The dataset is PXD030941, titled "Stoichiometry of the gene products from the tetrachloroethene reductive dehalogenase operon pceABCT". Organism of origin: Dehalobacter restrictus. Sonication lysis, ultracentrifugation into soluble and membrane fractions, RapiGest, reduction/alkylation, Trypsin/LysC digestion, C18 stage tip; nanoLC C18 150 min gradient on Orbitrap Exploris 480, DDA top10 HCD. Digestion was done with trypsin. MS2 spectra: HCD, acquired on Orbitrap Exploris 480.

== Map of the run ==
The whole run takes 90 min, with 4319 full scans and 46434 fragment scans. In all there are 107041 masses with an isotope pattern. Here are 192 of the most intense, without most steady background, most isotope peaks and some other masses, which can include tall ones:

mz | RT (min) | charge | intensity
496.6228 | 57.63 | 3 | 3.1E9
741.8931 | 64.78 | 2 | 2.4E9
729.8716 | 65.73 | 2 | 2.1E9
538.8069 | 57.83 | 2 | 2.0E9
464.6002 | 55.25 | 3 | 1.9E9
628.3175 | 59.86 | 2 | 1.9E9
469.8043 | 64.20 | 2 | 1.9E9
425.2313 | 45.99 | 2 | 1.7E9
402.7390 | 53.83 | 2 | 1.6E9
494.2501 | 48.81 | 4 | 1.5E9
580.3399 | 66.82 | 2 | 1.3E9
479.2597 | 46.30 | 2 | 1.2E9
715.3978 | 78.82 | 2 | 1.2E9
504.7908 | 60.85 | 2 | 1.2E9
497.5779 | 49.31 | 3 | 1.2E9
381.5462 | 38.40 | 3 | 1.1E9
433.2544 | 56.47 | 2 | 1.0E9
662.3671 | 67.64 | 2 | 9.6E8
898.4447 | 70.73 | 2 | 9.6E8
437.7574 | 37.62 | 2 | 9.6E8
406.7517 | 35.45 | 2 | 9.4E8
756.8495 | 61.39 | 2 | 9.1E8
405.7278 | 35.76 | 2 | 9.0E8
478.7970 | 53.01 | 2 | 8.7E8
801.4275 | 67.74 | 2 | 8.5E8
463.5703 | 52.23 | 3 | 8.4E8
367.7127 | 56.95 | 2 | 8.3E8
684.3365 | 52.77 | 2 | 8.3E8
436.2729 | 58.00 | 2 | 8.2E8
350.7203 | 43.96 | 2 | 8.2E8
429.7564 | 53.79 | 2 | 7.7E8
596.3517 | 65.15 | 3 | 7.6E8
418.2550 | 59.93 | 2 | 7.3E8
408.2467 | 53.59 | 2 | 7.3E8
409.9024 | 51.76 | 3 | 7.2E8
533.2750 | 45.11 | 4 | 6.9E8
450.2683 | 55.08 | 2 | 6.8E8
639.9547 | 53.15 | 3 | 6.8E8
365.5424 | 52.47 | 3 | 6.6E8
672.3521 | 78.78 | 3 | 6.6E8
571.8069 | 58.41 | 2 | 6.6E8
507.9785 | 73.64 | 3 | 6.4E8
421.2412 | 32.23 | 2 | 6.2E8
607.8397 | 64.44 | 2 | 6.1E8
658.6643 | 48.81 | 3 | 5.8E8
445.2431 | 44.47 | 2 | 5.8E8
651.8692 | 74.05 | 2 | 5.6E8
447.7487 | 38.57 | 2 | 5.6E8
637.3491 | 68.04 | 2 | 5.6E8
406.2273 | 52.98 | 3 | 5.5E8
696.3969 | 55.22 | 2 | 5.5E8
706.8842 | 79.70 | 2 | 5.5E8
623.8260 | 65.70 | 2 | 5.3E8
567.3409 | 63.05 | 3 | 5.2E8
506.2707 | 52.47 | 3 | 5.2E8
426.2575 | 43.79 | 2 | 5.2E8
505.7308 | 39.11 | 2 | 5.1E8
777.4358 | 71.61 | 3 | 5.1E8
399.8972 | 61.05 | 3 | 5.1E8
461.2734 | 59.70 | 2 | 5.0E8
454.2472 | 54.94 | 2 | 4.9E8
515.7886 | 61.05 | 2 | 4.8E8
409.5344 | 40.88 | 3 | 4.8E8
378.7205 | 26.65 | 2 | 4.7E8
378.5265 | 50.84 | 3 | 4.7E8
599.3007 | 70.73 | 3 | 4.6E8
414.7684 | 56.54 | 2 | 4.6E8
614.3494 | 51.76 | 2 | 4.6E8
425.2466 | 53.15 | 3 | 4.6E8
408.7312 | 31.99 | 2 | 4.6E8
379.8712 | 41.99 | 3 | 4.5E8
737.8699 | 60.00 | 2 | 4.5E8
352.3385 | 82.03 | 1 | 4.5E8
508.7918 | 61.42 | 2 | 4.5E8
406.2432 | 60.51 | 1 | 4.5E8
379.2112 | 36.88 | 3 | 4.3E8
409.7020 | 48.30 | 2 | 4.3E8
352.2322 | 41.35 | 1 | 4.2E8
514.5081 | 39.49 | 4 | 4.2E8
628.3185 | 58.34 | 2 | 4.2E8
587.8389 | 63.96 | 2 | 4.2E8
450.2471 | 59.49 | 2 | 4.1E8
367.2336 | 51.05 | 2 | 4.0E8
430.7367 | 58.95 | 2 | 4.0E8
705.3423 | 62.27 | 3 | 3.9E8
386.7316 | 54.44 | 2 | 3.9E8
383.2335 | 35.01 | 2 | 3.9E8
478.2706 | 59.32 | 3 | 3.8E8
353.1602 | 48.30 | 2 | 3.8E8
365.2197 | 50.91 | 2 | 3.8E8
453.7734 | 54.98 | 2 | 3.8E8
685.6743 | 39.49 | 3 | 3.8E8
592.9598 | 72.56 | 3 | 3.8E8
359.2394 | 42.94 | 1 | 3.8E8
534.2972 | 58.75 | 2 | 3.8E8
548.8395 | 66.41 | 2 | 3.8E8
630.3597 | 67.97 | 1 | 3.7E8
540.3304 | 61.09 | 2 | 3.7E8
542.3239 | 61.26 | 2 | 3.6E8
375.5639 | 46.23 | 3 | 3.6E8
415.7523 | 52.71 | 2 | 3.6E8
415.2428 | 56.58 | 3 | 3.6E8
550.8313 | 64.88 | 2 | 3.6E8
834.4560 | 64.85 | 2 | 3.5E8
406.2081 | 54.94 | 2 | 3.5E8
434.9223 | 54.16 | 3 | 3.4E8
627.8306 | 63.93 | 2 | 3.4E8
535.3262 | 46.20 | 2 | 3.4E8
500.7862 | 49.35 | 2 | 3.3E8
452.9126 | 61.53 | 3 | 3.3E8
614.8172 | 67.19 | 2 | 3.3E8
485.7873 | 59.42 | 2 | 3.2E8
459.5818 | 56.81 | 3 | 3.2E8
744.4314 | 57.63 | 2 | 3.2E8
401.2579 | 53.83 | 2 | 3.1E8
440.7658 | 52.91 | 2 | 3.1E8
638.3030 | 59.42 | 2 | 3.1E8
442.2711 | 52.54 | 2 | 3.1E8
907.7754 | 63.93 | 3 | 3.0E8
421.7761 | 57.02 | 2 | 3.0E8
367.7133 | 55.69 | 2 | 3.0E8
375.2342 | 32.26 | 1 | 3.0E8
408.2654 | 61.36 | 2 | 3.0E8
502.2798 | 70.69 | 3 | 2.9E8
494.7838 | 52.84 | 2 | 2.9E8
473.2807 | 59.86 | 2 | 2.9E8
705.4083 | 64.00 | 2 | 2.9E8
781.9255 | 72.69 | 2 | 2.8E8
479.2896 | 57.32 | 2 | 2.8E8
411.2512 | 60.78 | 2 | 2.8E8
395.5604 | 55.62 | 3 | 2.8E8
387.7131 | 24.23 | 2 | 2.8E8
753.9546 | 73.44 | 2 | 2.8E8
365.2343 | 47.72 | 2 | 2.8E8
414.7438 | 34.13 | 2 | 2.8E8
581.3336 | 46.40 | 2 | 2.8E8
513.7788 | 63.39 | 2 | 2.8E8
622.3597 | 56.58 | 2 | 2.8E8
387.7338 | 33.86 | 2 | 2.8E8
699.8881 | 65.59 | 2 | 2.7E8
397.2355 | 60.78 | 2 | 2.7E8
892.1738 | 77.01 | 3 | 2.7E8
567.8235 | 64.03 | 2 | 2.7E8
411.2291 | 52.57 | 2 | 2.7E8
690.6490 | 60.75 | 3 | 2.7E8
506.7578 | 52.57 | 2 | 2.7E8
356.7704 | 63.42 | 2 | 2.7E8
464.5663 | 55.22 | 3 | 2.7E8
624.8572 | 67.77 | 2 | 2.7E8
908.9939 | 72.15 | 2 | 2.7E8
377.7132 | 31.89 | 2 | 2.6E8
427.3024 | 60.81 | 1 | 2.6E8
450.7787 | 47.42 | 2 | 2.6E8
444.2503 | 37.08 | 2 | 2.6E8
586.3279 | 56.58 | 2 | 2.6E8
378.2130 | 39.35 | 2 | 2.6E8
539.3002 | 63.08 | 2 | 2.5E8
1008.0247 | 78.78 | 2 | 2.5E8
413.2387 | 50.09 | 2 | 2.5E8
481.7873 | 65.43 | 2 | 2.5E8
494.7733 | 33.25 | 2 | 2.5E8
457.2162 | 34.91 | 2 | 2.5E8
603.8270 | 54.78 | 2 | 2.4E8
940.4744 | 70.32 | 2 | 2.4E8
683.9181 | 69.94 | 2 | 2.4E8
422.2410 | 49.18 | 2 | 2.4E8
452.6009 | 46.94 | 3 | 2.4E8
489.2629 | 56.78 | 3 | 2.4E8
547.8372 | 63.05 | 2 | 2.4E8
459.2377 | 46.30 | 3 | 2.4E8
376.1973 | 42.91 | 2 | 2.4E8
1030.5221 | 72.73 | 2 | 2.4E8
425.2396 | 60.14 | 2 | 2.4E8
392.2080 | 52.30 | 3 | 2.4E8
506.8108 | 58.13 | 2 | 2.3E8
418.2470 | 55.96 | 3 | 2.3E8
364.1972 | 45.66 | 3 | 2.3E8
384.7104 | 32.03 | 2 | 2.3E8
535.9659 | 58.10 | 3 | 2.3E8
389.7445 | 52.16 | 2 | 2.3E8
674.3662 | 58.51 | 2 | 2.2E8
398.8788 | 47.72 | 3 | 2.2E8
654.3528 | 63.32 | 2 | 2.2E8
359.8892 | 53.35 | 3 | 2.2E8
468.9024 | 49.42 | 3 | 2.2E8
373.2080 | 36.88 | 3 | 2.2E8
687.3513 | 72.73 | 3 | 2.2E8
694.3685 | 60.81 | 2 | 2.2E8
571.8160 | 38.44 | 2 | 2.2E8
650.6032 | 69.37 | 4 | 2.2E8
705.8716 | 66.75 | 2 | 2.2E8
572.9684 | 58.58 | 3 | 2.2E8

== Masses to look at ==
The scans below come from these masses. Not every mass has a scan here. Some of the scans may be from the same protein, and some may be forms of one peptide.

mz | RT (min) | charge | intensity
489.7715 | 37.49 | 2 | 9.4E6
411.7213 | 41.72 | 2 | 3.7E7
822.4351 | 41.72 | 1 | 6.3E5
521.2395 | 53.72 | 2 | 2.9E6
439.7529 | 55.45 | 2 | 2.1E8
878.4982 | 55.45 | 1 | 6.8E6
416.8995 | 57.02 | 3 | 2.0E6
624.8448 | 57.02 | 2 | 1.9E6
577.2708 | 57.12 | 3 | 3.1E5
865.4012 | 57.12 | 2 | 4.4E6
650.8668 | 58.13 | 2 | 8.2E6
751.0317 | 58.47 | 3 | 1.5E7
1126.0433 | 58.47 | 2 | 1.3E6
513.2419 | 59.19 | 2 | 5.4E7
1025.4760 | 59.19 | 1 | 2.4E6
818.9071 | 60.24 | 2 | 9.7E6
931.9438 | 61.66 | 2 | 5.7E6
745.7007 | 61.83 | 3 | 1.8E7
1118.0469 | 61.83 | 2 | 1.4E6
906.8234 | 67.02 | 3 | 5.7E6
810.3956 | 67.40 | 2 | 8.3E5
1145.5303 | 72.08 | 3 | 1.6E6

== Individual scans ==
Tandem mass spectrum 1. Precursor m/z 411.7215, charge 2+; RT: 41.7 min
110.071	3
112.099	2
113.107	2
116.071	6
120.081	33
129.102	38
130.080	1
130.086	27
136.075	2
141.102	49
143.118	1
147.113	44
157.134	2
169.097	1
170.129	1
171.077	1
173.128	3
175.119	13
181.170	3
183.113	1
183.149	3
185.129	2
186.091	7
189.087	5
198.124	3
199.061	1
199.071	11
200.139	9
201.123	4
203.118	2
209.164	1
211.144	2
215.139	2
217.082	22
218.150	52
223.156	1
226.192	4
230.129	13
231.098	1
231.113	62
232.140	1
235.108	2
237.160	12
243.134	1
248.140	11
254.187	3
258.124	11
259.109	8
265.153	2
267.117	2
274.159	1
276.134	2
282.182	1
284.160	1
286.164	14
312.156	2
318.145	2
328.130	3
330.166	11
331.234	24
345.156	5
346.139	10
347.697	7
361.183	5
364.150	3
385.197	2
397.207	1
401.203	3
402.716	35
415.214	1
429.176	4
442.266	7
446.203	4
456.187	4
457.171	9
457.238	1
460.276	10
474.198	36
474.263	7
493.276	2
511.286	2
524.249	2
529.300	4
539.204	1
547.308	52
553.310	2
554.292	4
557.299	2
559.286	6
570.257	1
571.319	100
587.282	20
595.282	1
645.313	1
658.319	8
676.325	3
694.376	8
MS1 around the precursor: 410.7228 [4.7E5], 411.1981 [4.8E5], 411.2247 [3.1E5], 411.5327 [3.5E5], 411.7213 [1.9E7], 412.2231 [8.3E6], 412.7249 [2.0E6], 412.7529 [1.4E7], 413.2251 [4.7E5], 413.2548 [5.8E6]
Best match: QFSEIAK
Conf.: 0.99
Labelled peaks: 147.11: y1; 218.15: y2; 331.23: y3; 460.28: y4; 547.31: y5; 274.16: y5^2; 694.38: y6; 276.13: b2; 676.33: b6; 129.10: y1-H2O; 130.09: y1-NH3; 200.14: y2-H2O; 201.12: y2-NH3; 442.27: y4-H2O; 529.30: y5-H2O; 265.15: y5-H2O^2; 258.12: b2-H2O; 259.11: b2-NH3; 345.16: b3-H2O; 346.14: b3-NH3; 474.20: b4-H2O; 587.28: b5-H2O; 658.32: b6-H2O; 248.14: a2; 402.72: prec-H2O^2; 157.13: internal IA-CO; 185.13: internal IA; 189.09: internal SE-CO; 199.07: internal SE-H2O; 215.14: internal EI-CO; 217.08: internal SE; 235.11: internal FS; 243.13: internal EI; 312.16: internal SEI-H2O; 330.17: internal SEI; 364.15: internal FSE; 401.20: internal SEIA; 120.08: immonium F

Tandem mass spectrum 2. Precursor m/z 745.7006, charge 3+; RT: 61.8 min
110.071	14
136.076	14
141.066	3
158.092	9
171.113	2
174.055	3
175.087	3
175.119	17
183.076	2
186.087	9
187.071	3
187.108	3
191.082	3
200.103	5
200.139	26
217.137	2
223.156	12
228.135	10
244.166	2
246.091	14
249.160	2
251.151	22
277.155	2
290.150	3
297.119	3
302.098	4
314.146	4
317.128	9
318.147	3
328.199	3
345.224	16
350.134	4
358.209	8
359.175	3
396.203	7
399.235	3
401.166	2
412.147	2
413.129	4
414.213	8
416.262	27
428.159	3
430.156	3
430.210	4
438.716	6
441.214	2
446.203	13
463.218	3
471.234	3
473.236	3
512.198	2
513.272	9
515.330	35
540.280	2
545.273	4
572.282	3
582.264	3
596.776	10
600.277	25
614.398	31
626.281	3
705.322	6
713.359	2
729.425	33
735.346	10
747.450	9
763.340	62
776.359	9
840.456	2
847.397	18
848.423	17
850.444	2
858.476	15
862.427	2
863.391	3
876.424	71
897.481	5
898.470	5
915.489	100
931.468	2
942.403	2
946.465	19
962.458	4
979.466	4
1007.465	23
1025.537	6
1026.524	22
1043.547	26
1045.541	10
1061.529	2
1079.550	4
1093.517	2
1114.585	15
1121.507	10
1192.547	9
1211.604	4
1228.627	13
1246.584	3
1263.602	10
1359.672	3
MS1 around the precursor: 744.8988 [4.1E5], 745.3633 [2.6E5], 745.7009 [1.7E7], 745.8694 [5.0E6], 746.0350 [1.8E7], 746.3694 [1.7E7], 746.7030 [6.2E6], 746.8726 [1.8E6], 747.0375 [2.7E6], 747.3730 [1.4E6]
Best match: HLYGEYLMNAQGEDVVAGIR
Conf.: 0.99
Labelled peaks: 175.12: y1; 345.22: y3; 416.26: y4; 515.33: y5; 614.40: y6; 729.43: y7; 858.48: y8; 915.49: y9; 1043.55: y10; 1114.59: y11; 1228.63: y12; 1359.67: y13; 251.15: b2; 414.21: b3; 471.23: b4; 600.28: b5; 763.34: b6; 876.42: b7; 438.72: b7^2; 1007.47: b8; 1121.51: b9; 1192.55: b10; 596.78: b10^2; 158.09: y1-NH3; 328.20: y3-NH3; 399.24: y4-NH3; 840.46: y8-H2O; 897.48: y9-H2O; 898.47: y9-NH3; 1025.54: y10-H2O; 1026.52: y10-NH3; 513.27: y10-H2O^2; 1211.60: y12-NH3; 396.20: b3-H2O; 582.26: b5-H2O; 223.16: a2; 572.28: a5; 735.35: a6; 979.47: a8; 1093.52: a9; 171.11: internal VA; 186.09: internal NA; 187.07: internal GE; 200.10: internal AQ; 228.14: internal VAG; 246.09: internal MN; 249.16: internal LY-CO; 277.16: internal LY; 302.10: internal GED; 314.15: internal NAQ; 317.13: internal MNA; 350.13: internal YGE; 359.18: internal LMN; 401.17: internal GEDV; 430.16: internal QGED; 430.21: internal LMNA; 463.22: internal LYGE; 110.07: immonium H; 136.08: immonium Y

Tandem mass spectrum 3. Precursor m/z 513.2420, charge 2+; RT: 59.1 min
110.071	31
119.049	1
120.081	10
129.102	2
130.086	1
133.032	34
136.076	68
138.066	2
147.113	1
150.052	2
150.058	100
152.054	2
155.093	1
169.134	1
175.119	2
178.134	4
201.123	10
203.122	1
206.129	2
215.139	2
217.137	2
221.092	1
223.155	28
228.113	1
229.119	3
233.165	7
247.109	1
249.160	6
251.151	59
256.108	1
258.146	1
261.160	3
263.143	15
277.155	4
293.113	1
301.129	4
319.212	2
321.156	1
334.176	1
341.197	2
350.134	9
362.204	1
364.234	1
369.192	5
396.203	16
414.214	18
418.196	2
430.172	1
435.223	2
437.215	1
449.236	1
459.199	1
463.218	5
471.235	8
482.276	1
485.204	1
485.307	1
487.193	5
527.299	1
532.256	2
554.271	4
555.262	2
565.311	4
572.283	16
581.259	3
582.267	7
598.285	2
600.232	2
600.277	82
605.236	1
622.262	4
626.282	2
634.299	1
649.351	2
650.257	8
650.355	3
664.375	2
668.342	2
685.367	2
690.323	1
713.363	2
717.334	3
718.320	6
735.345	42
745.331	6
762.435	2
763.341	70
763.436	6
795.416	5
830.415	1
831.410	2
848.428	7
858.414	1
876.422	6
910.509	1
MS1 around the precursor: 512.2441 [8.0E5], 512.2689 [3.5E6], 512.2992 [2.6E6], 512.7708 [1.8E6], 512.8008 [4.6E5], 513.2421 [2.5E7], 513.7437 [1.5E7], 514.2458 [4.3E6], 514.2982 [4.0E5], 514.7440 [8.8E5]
Compared with scan 2, the neutral mass is about 1209.61 Da lighter. Recurring here: scan 2's b2, b3, b4, b5, b6 and b7. Shifted by that mass: scan 2's y13 to 150.06 (y1 here).
Best match: HLYGEYLM
Conf.: 0.99
Labelled peaks: 150.06: y1; 263.14: y2; 251.15: b2; 414.21: b3; 471.24: b4; 600.28: b5; 763.34: b6; 876.42: b7; 396.20: b3-H2O; 582.27: b5-H2O; 745.33: b6-H2O; 858.41: b7-H2O; 223.16: a2; 572.28: a5; 735.35: a6; 848.43: a7; 221.09: internal YG; 249.16: internal LY-CO; 277.16: internal LY; 293.11: internal EY; 334.18: internal LYG; 350.13: internal YGE; 463.22: internal LYGE; 110.07: immonium H; 136.08: immonium Y

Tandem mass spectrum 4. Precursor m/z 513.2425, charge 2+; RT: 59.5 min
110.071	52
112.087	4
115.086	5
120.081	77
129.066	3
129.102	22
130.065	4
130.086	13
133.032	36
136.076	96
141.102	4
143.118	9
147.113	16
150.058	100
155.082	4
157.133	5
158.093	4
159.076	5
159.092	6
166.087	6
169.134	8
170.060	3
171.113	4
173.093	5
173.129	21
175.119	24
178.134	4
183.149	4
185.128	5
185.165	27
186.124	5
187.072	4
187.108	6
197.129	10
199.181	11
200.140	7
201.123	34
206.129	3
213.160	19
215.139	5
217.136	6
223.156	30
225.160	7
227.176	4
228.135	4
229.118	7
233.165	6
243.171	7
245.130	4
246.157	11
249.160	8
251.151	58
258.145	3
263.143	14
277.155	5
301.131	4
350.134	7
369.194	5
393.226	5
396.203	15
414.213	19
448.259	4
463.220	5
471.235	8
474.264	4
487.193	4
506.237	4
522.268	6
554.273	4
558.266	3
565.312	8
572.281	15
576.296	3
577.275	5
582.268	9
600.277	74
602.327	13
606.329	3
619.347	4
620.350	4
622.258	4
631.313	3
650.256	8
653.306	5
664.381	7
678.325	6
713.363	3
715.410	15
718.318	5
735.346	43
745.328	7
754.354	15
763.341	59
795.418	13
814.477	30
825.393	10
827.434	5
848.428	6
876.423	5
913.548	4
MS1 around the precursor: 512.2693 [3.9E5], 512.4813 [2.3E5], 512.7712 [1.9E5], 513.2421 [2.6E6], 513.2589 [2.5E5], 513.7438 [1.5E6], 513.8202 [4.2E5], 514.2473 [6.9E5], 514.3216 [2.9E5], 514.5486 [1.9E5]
Same precursor as scan 3 and at about the same time. The peaks in common include scan 3's b2, b3, b4, b5, b6, b7, y1 and y2.
Best match: HLYGEYLM
Conf.: 0.99
Labelled peaks: 150.06: y1; 263.14: y2; 251.15: b2; 414.21: b3; 471.24: b4; 600.28: b5; 763.34: b6; 876.42: b7; 245.13: y2-H2O; 396.20: b3-H2O; 582.27: b5-H2O; 745.33: b6-H2O; 223.16: a2; 572.28: a5; 735.35: a6; 848.43: a7; 159.08: internal GE-CO; 187.07: internal GE; 249.16: internal LY-CO; 277.16: internal LY; 350.13: internal YGE; 463.22: internal LYGE; 110.07: immonium H; 136.08: immonium Y

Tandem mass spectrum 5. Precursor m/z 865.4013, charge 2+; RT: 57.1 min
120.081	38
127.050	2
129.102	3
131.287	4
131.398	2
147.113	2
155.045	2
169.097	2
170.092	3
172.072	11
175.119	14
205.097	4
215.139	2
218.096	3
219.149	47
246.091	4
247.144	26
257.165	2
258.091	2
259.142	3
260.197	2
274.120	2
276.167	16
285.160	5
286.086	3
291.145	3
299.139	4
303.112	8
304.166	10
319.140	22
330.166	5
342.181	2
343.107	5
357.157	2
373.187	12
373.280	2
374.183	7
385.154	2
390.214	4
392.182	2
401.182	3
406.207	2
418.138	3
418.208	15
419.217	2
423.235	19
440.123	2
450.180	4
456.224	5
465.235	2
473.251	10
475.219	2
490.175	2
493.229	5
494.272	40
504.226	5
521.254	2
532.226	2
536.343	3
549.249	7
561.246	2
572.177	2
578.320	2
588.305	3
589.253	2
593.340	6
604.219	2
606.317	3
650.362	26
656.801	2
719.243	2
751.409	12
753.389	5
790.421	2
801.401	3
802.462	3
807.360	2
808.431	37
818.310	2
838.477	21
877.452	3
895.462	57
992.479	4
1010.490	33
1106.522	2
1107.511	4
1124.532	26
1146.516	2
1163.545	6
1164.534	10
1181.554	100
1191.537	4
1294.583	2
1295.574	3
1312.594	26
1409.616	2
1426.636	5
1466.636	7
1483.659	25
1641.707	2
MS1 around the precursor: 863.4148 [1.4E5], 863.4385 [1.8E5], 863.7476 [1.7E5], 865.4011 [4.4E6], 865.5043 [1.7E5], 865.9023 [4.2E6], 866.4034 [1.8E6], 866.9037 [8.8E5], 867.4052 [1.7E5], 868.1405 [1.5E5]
Best match: VFGNMGNDSGTGVAFTR
Conf.: 0.99
Labelled peaks: 175.12: y1; 276.17: y2; 423.24: y3; 494.27: y4; 593.34: y5; 650.36: y6; 751.41: y7; 808.43: y8; 895.46: y9; 1010.49: y10; 1124.53: y11; 1181.55: y12; 1312.59: y13; 656.80: y13^2; 1426.64: y14; 1483.66: y15; 247.14: b2; 304.17: b3; 418.21: b4; 549.25: b5; 259.14: y2-NH3; 406.21: y3-NH3; 790.42: y8-H2O; 877.45: y9-H2O; 992.48: y10-H2O; 1106.52: y11-H2O; 1107.51: y11-NH3; 1163.55: y12-H2O; 1164.53: y12-NH3; 1294.58: y13-H2O; 1295.57: y13-NH3; 1409.62: y14-NH3; 1466.64: y15-NH3; 807.36: y16-NH3^2; 401.18: b4-NH3; 532.23: b5-NH3; 818.31: b8-NH3; 219.15: a2; 390.21: a4; 521.25: a5; 172.07: internal GN; 205.10: internal FG; 218.10: internal NM-CO; 246.09: internal NM; 303.11: internal GNM; 319.14: internal FGN; 418.14: internal MGND; 450.18: internal FGNM; 120.08: immonium F

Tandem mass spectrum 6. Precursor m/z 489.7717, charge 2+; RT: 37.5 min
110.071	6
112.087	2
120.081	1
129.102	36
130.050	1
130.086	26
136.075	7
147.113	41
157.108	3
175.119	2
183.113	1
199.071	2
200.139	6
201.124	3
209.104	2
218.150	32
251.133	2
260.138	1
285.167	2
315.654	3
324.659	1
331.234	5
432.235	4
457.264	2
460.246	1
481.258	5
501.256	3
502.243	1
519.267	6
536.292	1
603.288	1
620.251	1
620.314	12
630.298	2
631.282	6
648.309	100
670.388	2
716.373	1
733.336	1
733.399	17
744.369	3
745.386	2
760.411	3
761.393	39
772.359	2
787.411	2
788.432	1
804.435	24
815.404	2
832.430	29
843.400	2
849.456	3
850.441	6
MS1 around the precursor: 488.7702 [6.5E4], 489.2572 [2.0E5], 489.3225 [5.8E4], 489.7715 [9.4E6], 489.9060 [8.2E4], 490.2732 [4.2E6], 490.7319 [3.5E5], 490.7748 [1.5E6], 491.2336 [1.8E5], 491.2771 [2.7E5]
Against scan 1, this peptide measures about 156.10 Da heavier. Recurring here: that scan's y1, y2 and y3. Shifted by that mass: that scan's b2 to 432.24 (b3 here), b6 to 832.43 (b7 here).
Best match: RQFSEIAK
Conf.: 0.99
Labelled peaks: 147.11: y1; 218.15: y2; 331.23: y3; 285.17: b2; 432.24: b3; 519.27: b4; 260.14: b4^2; 648.31: b5; 324.66: b5^2; 761.39: b6; 832.43: b7; 129.10: y1-H2O; 130.09: y1-NH3; 200.14: y2-H2O; 201.12: y2-NH3; 501.26: b4-H2O; 502.24: b4-NH3; 251.13: b4-H2O^2; 630.30: b5-H2O; 631.28: b5-NH3; 315.65: b5-H2O^2; 744.37: b6-NH3; 815.40: b7-NH3; 620.31: a5; 733.40: a6; 804.44: a7; 481.26: prec-NH3^2; 112.09: immonium R-NH3; 120.08: immonium F

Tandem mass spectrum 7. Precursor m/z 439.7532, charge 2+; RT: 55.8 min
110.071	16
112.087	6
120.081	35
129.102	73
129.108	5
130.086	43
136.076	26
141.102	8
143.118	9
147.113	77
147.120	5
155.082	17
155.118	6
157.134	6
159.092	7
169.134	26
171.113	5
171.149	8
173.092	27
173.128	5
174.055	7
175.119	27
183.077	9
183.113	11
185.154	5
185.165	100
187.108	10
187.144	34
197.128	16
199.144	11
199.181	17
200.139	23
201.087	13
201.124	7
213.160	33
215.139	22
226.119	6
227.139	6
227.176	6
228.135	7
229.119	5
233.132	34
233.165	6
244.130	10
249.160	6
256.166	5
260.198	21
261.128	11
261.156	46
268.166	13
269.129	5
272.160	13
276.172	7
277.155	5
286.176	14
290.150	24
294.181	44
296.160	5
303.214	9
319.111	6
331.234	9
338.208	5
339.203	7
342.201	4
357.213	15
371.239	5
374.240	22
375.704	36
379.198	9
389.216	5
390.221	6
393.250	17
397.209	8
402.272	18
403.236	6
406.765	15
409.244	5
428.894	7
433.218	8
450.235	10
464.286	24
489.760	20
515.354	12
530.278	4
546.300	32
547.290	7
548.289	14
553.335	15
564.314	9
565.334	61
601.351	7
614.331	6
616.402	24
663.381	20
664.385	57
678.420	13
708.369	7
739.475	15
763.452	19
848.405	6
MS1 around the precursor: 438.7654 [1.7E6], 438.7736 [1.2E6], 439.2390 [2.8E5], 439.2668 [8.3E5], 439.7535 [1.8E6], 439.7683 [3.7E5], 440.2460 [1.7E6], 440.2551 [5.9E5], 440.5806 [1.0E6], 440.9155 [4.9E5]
Best match: EAITAVFK
Conf.: 0.99
Labelled peaks: 147.11: y1; 294.18: y2; 393.25: y3; 464.29: y4; 565.33: y5; 678.42: y6; 201.09: b2; 129.10: y1-H2O; 130.09: y1-NH3; 276.17: y2-H2O; 277.16: y2-NH3; 183.08: b2-H2O; 296.16: b3-H2O; 397.21: b4-H2O; 173.09: a2; 286.18: a3; 272.16: internal TAV; 357.21: internal AITA; 120.08: immonium F

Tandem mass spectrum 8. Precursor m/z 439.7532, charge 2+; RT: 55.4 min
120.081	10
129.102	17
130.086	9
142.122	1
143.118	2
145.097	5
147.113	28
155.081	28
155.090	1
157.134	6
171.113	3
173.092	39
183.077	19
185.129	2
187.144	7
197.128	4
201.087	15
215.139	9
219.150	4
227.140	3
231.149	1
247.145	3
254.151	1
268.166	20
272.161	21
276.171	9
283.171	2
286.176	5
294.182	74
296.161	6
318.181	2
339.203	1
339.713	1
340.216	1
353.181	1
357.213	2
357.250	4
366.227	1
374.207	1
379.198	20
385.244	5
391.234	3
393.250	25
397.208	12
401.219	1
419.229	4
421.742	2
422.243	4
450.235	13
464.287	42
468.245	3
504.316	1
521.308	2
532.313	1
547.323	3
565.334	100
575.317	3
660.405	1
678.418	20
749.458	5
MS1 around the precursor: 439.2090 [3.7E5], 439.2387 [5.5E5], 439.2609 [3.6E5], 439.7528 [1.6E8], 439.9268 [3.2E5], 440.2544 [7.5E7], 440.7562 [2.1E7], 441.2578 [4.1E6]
The same precursor as scan 7 and at about the same time. Shared peaks include that scan's b2, y1, y2, y3, y4, y5 and y6.
Best match: EAITAVFK
Conf.: 0.99
Labelled peaks: 147.11: y1; 294.18: y2; 393.25: y3; 464.29: y4; 565.33: y5; 283.17: y5^2; 678.42: y6; 339.71: y6^2; 749.46: y7; 201.09: b2; 129.10: y1-H2O; 130.09: y1-NH3; 276.17: y2-H2O; 547.32: y5-H2O; 660.41: y6-H2O; 366.23: y7-H2O^2; 183.08: b2-H2O; 296.16: b3-H2O; 397.21: b4-H2O; 468.25: b5-H2O; 173.09: a2; 286.18: a3; 143.12: internal AV-CO; 157.13: internal AI-CO; 171.11: internal AV; 185.13: internal AI; 187.14: internal IT-CO; 197.13: internal IT-H2O; 215.14: internal IT; 219.15: internal VF-CO; 247.15: internal VF; 254.15: internal TAV-H2O; 272.16: internal TAV; 318.18: internal AVF; 357.21: internal AITA; 385.24: internal ITAV; 419.23: internal TAVF; 120.08: immonium F

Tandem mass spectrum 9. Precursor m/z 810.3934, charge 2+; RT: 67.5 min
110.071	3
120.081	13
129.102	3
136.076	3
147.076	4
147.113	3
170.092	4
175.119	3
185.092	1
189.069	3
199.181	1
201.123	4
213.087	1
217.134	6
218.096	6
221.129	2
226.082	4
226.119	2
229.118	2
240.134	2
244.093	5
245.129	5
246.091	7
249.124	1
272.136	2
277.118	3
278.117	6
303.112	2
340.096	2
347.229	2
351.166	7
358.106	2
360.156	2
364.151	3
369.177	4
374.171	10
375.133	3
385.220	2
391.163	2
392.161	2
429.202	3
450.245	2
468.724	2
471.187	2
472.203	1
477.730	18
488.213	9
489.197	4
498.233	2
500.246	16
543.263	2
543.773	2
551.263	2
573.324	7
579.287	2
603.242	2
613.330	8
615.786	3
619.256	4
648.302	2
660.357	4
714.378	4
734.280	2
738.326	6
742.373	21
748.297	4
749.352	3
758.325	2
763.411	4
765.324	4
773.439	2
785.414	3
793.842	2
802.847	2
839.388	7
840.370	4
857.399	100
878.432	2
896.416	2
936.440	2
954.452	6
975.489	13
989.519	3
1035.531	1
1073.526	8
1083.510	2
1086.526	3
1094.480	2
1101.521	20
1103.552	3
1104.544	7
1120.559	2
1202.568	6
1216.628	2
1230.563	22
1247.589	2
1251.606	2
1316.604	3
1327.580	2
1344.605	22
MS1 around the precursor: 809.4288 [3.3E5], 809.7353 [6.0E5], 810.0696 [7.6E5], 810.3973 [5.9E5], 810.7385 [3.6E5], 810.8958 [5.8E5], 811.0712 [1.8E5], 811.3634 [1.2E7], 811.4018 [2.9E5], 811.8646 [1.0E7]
Best match: (pyro)-QGVTFDSELSPESLK
Conf.: 0.90
Labelled peaks: 147.11: y1; 347.23: y3; 573.32: y5; 660.36: y6; 773.44: y7; 989.52: y9; 1104.54: y10; 1251.61: y11; 369.18: b4; 129.10: y1-H2O; 1086.53: y10-H2O; 543.77: y10-H2O^2; 351.17: b4-H2O; 498.23: b5-H2O; 240.13: a3; 120.08: immonium F
Probable co-eluting peptide: KM(ox)GDTVTFESVIQPDALEFQR/3 at m/z 809.73, with 175.12: y1; 450.25: y3; 579.29: y4; 648.30: b6; 749.35: b7; 763.41: y6; 878.43: y7; 896.42: b8; 975.49: y8; 1103.55: y9; 1216.63: y10

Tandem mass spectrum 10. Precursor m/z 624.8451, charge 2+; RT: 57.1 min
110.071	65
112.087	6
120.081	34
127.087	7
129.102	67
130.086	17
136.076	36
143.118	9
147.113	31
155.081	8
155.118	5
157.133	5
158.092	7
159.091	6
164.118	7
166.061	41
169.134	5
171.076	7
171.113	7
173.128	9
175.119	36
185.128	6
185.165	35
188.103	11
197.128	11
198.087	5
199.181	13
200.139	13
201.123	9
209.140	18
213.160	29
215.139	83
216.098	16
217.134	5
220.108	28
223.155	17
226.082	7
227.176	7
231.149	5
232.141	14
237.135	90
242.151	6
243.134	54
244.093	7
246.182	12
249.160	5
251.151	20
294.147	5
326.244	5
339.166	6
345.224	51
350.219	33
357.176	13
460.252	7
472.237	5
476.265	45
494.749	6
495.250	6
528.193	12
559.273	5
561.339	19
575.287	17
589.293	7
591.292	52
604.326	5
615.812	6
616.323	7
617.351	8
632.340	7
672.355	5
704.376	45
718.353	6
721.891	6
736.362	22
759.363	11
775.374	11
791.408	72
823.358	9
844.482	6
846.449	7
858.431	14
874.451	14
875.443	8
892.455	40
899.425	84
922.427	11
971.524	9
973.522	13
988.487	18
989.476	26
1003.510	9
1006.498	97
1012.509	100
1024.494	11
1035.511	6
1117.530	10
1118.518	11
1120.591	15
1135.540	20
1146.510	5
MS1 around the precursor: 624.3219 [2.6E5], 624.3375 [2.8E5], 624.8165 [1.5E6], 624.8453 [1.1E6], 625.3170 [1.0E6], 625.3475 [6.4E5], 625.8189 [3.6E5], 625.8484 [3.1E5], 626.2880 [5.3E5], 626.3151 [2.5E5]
Best match: KFENILEEVK
Conf.: 0.90
Labelled peaks: 147.11: y1; 246.18: y2; 617.35: y5; 844.48: y7; 973.52: y8; 1120.59: y9; 632.34: b5; 1003.51: b8; 129.10: y1-H2O; 130.09: y1-NH3; 120.08: immonium F

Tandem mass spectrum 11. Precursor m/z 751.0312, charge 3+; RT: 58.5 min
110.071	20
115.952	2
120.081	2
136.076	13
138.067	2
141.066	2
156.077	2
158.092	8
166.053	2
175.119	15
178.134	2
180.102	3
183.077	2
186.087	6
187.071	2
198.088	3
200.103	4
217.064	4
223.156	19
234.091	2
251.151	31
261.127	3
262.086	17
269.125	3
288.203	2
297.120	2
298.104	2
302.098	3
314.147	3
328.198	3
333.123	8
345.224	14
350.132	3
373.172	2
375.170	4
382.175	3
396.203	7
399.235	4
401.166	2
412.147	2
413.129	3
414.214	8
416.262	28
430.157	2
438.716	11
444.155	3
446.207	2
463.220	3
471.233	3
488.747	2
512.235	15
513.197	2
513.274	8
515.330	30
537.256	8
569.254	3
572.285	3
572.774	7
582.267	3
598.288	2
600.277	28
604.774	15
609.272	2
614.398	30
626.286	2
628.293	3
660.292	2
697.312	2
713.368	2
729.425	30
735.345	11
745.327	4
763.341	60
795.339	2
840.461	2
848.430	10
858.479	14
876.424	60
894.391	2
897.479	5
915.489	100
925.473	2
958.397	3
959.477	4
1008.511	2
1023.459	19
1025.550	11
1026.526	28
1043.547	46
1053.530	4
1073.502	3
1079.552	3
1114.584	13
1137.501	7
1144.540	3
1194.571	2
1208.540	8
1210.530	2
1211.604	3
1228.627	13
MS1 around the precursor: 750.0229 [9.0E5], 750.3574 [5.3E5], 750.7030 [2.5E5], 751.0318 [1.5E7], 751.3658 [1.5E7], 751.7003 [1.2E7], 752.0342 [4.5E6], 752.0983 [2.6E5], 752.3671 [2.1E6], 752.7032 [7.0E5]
Compared with scan 2, the neutral mass is about 15.99 Da heavier. The peaks in common include that scan's y4, y5, y6, y7, y9, y10, y11 and y12. Moved by the same mass, divided by the ion's charge: that scan's b8 to 1023.46, b9 to 1137.50, b10 to 1208.54, b10^2 to 604.77.
Best match: HLYGEYLM(ox)NAQGEDVVAGIR
Conf.: 0.99
Labelled peaks: 175.12: y1; 288.20: y2; 345.22: y3; 416.26: y4; 515.33: y5; 614.40: y6; 729.43: y7; 915.49: y9; 1043.55: y10; 1114.58: y11; 1228.63: y12; 251.15: b2; 414.21: b3; 471.23: b4; 600.28: b5; 763.34: b6; 382.18: b6^2; 876.42: b7; 438.72: b7^2; 1023.46: b8; 512.24: b8^2; 1137.50: b9; 569.25: b9^2; 1208.54: b10; 604.77: b10^2; 697.31: b12^2; 158.09: y1-NH3; 328.20: y3-NH3; 399.24: y4-NH3; 840.46: y8-H2O; 897.48: y9-H2O; 1026.53: y10-NH3; 513.27: y10-H2O^2; 1211.60: y12-NH3; 396.20: b3-H2O; 582.27: b5-H2O; 745.33: b6-H2O; 373.17: b6-H2O^2; 1073.50: b9-CH4SO; 1144.54: b10-CH4SO; 660.29: b11-NH3^2; 223.16: a2; 572.29: a5; 735.35: a6; 848.43: a7; 186.09: internal NA; 187.07: internal GE; 200.10: internal AQ; 234.09: internal M(ox)N-CO; 261.13: internal LM(ox); 262.09: internal M(ox)N; 302.10: internal GED; 314.15: internal NAQ; 333.12: internal M(ox)NA; 350.13: internal YGE; 375.17: internal LM(ox)N; 401.17: internal GEDV; 430.16: internal QGED; 446.21: internal LM(ox)NA; 463.22: internal LYGE; 513.20: internal YGEY; 110.07: immonium H; 136.08: immonium Y

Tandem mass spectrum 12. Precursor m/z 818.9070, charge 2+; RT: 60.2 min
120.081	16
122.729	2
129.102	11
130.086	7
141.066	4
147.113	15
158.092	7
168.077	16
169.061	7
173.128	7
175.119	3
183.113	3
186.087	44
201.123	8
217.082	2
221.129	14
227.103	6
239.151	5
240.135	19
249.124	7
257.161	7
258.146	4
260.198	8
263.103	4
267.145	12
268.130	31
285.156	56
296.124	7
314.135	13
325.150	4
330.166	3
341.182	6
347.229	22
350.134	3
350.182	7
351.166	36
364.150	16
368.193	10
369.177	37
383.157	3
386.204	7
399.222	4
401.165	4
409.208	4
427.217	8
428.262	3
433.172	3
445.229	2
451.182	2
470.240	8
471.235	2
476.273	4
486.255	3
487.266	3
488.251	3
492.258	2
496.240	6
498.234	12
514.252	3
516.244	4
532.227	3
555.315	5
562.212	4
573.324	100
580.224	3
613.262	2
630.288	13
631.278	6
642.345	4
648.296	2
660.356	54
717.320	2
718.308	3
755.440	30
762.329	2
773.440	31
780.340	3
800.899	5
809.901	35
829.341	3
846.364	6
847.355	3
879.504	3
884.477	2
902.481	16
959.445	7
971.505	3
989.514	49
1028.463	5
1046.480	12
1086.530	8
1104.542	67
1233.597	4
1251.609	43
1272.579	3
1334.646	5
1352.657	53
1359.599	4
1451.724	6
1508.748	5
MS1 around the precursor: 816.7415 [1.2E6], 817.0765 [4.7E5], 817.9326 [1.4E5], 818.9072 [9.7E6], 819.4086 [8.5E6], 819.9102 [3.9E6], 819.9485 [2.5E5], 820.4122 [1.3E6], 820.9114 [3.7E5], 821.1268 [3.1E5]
Compared with scan 9, this peptide measures about 17.03 Da heavier. The peaks in common include that scan's y1, y3, y5, y6, y7, y9, y10 and y11. Moved by the same mass: scan 9's b4 to 386.20.
Best match: QGVTFDSELSPESLK
Conf.: 0.99
Labelled peaks: 147.11: y1; 260.20: y2; 347.23: y3; 476.27: y4; 573.32: y5; 660.36: y6; 773.44: y7; 902.48: y8; 989.51: y9; 1104.54: y10; 1251.61: y11; 1352.66: y12; 1451.72: y13; 1508.75: y14; 186.09: b2; 285.16: b3; 386.20: b4; 648.30: b6; 129.10: y1-H2O; 130.09: y1-NH3; 555.32: y5-H2O; 642.35: y6-H2O; 884.48: y8-H2O; 971.51: y9-H2O; 486.26: y9-H2O^2; 1086.53: y10-H2O; 1233.60: y11-H2O; 1334.65: y12-H2O; 168.08: b2-H2O; 169.06: b2-NH3; 267.15: b3-H2O; 268.13: b3-NH3; 368.19: b4-H2O; 369.18: b4-NH3; 516.24: b5-NH3; 630.29: b6-H2O; 631.28: b6-NH3; 717.32: b7-H2O; 718.31: b7-NH3; 846.36: b8-H2O; 959.45: b9-H2O; 1046.48: b10-H2O; 1272.58: b12-H2O; 1359.60: b13-H2O; 158.09: a2; 257.16: a3; 809.90: prec-H2O^2; 173.13: internal VT-CO; 183.11: internal VT-H2O; 201.12: internal VT; 217.08: internal SE; 221.13: internal TF-CO; 227.10: internal PE; 240.14: internal GVT-H2O; 249.12: internal TF; 258.15: internal GVT; 263.10: internal FD; 296.12: internal SPE-H2O; 314.14: internal SPE; 330.17: internal SEL; 350.13: internal FDS; 364.15: internal TFD; 401.17: internal SPES; 427.22: internal ELSP; 451.18: internal TFDS; 120.08: immonium F

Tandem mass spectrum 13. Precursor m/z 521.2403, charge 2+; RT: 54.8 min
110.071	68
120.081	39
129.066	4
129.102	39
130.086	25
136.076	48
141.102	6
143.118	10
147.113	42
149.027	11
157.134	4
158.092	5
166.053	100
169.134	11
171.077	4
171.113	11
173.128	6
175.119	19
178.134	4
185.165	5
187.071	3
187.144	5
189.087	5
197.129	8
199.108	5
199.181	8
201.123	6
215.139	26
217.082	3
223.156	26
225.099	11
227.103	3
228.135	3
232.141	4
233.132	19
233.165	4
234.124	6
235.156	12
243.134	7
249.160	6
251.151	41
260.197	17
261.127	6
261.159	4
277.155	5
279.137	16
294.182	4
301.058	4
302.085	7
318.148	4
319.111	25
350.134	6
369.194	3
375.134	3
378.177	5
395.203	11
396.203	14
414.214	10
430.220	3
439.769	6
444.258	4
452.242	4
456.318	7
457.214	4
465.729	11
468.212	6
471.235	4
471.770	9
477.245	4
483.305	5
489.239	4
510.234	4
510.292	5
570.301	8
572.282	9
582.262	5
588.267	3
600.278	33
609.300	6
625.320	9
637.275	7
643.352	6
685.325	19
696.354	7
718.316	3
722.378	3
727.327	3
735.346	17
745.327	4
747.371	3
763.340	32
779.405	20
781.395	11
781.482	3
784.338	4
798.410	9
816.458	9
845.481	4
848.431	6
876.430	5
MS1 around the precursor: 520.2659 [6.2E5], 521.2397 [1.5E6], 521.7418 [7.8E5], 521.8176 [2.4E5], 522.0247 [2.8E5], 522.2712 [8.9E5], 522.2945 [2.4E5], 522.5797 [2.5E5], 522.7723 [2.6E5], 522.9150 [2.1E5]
Relative to scan 4, the neutral mass is about 16.00 Da heavier. Recurring here: scan 4's b2, b3, b4, b5, b6 and b7. Shifted by that mass: that scan's y1 to 166.05, y2 to 279.14.
Best match: HLYGEYLM(ox)
Conf.: 0.99
Labelled peaks: 166.05: y1; 279.14: y2; 251.15: b2; 414.21: b3; 471.24: b4; 600.28: b5; 763.34: b6; 876.43: b7; 215.14: y2-CH4SO; 261.13: y2-H2O; 727.33: y6-CH4SO; 396.20: b3-H2O; 582.26: b5-H2O; 745.33: b6-H2O; 223.16: a2; 572.28: a5; 735.35: a6; 848.43: a7; 489.24: prec-CH4SO^2; 350.13: internal YGE; 110.07: immonium H; 136.08: immonium Y

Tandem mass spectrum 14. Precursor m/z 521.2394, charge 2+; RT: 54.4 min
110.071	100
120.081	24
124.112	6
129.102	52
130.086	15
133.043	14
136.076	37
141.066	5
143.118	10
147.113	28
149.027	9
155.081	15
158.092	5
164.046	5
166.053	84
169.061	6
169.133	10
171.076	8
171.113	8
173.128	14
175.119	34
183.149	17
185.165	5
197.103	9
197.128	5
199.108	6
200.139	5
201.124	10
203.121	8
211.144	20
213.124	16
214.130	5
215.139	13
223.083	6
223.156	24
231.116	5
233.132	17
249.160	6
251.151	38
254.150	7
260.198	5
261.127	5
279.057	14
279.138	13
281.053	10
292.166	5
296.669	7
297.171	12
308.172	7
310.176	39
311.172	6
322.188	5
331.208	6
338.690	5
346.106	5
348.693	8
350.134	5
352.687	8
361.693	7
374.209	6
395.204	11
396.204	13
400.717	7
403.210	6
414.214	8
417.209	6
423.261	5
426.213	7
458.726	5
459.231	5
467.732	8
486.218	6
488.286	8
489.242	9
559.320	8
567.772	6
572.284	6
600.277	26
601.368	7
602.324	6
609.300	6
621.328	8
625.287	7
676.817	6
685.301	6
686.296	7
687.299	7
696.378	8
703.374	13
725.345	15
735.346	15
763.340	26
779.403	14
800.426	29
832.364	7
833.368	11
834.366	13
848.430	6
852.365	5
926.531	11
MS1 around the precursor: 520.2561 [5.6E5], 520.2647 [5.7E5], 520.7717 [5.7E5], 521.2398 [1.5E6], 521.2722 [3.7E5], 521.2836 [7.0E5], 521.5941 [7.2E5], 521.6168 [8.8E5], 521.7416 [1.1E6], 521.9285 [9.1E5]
The same precursor as scan 13 and at about the same time. The peaks in common include scan 13's b2, b3, b5, b6, y1 and y2.
Best match: HLYGEYLM(ox)
Conf.: 0.98
Labelled peaks: 166.05: y1; 279.14: y2; 251.15: b2; 414.21: b3; 600.28: b5; 763.34: b6; 215.14: y2-CH4SO; 261.13: y2-H2O; 396.20: b3-H2O; 223.16: a2; 572.28: a5; 735.35: a6; 489.24: prec-CH4SO^2; 350.13: internal YGE; 110.07: immonium H; 136.08: immonium Y

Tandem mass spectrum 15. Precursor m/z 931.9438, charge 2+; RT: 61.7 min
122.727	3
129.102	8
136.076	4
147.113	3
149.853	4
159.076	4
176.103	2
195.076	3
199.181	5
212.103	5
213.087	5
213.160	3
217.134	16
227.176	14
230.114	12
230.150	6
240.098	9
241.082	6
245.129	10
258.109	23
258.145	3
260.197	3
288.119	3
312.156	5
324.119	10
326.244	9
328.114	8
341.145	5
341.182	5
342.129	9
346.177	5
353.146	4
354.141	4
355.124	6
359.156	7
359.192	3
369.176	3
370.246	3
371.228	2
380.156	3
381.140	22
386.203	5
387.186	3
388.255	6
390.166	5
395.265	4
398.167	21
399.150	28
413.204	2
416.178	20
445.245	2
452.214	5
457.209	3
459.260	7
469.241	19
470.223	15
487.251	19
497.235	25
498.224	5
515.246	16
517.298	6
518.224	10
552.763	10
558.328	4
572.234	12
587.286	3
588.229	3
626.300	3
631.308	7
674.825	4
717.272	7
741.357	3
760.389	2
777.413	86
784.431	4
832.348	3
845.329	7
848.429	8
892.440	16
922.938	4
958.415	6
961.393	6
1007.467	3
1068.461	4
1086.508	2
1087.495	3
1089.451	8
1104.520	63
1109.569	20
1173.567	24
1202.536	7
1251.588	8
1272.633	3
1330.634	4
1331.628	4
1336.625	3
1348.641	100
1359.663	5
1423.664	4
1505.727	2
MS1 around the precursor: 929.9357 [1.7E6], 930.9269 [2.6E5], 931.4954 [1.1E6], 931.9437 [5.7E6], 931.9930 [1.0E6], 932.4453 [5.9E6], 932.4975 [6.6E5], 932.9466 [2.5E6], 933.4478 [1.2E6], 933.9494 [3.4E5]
Best match: QETGVPFPDDPYEQLK
Conf.: 0.99
Labelled peaks: 147.11: y1; 260.20: y2; 388.26: y3; 517.30: y4; 777.41: y6; 892.44: y7; 1007.47: y8; 1104.52: y9; 552.76: y9^2; 1251.59: y10; 626.30: y10^2; 1348.64: y11; 674.83: y11^2; 258.11: b2; 359.16: b3; 416.18: b4; 515.25: b5; 129.10: y1-H2O; 370.25: y3-H2O; 371.23: y3-NH3; 760.39: y6-NH3; 1086.51: y9-H2O; 1087.50: y9-NH3; 1330.63: y11-H2O; 240.10: b2-H2O; 241.08: b2-NH3; 341.15: b3-H2O; 342.13: b3-NH3; 398.17: b4-H2O; 399.15: b4-NH3; 497.24: b5-H2O; 498.22: b5-NH3; 741.36: b7-H2O; 1068.46: b10-H2O; 230.11: a2; 487.25: a5; 922.94: prec-H2O^2; 159.08: internal TG; 213.09: internal PD; 217.13: internal PF-CO; 245.13: internal PF; 258.15: internal TGV; 288.12: internal ETG; 328.11: internal PDD; 387.19: internal ETGV; 390.17: internal PYE; 457.21: internal PFPD; 518.22: internal PYEQ; 572.23: internal PFPDD; 588.23: internal PDDPY; 631.31: internal PYEQL; 717.27: internal PDDPYE; 136.08: immonium Y; 1331.63: y11-H2O isotope

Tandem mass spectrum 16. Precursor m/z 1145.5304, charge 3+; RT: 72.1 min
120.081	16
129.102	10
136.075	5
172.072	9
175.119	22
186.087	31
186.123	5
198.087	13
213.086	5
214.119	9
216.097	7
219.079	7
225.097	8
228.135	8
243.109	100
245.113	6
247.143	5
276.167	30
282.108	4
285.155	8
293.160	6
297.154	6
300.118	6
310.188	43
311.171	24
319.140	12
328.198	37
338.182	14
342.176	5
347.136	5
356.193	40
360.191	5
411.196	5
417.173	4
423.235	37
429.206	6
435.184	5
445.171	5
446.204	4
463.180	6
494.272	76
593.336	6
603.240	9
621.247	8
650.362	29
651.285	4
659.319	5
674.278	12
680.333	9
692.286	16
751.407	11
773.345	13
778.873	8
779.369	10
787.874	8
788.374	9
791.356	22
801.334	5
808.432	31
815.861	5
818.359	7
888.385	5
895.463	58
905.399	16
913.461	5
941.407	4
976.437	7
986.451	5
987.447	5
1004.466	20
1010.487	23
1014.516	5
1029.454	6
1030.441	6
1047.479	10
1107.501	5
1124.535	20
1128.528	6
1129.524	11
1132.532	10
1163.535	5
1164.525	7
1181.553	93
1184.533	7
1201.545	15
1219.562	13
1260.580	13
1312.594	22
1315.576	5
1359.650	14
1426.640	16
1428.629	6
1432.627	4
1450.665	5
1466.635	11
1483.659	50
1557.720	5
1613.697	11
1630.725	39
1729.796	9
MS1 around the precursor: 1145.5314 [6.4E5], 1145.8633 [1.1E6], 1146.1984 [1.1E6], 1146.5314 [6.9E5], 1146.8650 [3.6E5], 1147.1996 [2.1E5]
Compared with scan 5, this peptide measures about 1704.78 Da heavier. Recurring here: that scan's y8, y9, y10, y11, y12, y13, y14 and y15.
Best match: ANGIPDSYGTAVNVQSMVFGNMGNDSGTGVAFTR
Conf.: 0.99
Labelled peaks: 175.12: y1; 276.17: y2; 423.24: y3; 494.27: y4; 593.34: y5; 650.36: y6; 751.41: y7; 808.43: y8; 895.46: y9; 1010.49: y10; 1124.54: y11; 1181.55: y12; 1312.59: y13; 1426.64: y14; 1483.66: y15; 1630.73: y16; 815.86: y16^2; 1729.80: y17; 186.09: b2; 243.11: b3; 356.19: b4; 818.36: b8; 976.44: b10; 1047.48: b11; 1260.58: b13; 1359.65: b14; 1107.50: y11-NH3; 1163.54: y12-H2O; 1164.53: y12-NH3; 1466.64: y15-NH3; 1613.70: y16-NH3; 225.10: b3-H2O; 338.18: b4-H2O; 801.33: b8-NH3; 1029.45: b11-H2O; 1030.44: b11-NH3; 1128.53: b12-H2O; 1129.52: b12-NH3; 1557.72: b16-NH3; 328.20: a4; 172.07: internal NG; 186.12: internal VN-CO; 198.09: internal QS-H2O; 213.09: internal PD; 214.12: internal VN; 216.10: internal QS; 219.08: internal SM; 228.14: internal VQ; 247.14: internal VF; 282.11: internal PDS-H2O; 285.16: internal NGI; 300.12: internal PDS; 319.14: internal FGN; 342.18: internal NVQ; 347.14: internal QSM; 429.21: internal NVQS; 446.20: internal VQSM; 463.18: internal PDSY; 621.25: internal PDSYGT; 120.08: immonium F; 136.08: immonium Y

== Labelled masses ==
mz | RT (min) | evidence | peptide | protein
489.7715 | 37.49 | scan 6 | RQFSEIAK | Pyruvate, phosphate dikinase (A0A857DGC1)
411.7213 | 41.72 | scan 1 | QFSEIAK | Pyruvate, phosphate dikinase (A0A857DGC1)
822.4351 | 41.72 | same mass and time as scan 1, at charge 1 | QFSEIAK | Pyruvate, phosphate dikinase (A0A857DGC1)
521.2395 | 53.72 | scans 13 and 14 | HLYGEYLM(ox) | Pyruvate, phosphate dikinase (A0A857DGC1)
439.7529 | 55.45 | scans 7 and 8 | EAITAVFK | Pyruvate, phosphate dikinase (A0A857DGC1)
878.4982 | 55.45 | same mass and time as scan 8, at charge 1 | EAITAVFK | Pyruvate, phosphate dikinase (A0A857DGC1)
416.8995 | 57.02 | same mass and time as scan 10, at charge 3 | KFENILEEVK | Pyruvate, phosphate dikinase (A0A857DGC1)
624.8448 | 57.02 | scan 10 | KFENILEEVK | Pyruvate, phosphate dikinase (A0A857DGC1)
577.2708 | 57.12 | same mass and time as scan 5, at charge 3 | VFGNMGNDSGTGVAFTR | Pyruvate, phosphate dikinase (A0A857DGC1)
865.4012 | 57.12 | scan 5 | VFGNMGNDSGTGVAFTR | Pyruvate, phosphate dikinase (A0A857DGC1)
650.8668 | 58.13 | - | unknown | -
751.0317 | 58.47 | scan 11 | HLYGEYLM(ox)NAQGEDVVAGIR | Pyruvate, phosphate dikinase (A0A857DGC1)
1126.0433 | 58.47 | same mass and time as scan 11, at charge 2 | HLYGEYLM(ox)NAQGEDVVAGIR | Pyruvate, phosphate dikinase (A0A857DGC1)
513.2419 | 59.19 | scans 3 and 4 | HLYGEYLM | Pyruvate, phosphate dikinase (A0A857DGC1)
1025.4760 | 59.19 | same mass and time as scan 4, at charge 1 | HLYGEYLM | Pyruvate, phosphate dikinase (A0A857DGC1)
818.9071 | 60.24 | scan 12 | QGVTFDSELSPESLK | Pyruvate, phosphate dikinase (A0A857DGC1)
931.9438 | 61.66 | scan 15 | QETGVPFPDDPYEQLK | Pyruvate, phosphate dikinase (A0A857DGC1)
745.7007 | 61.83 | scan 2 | HLYGEYLMNAQGEDVVAGIR | Pyruvate, phosphate dikinase (A0A857DGC1)
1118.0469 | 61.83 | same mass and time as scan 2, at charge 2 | HLYGEYLMNAQGEDVVAGIR | Pyruvate, phosphate dikinase (A0A857DGC1)
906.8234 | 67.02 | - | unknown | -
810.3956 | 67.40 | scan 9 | (pyro)-QGVTFDSELSPESLK | Pyruvate, phosphate dikinase (A0A857DGC1)
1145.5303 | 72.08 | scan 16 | ANGIPDSYGTAVNVQSMVFGNMGNDSGTGVAFTR | Pyruvate, phosphate dikinase (A0A857DGC1)

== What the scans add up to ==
- Scans 1, 2, 3, 4, 5, 6, 7, 8, 9, 10, 11, 12, 13, 14, 15 and 16: 10 peptides of Pyruvate, phosphate dikinase (GQ588_03370, A0A857DGC1). These scans cover residues 153-162, 165-179, 191-214, 227-260, 268-287 and 304-311 of its 887 residues.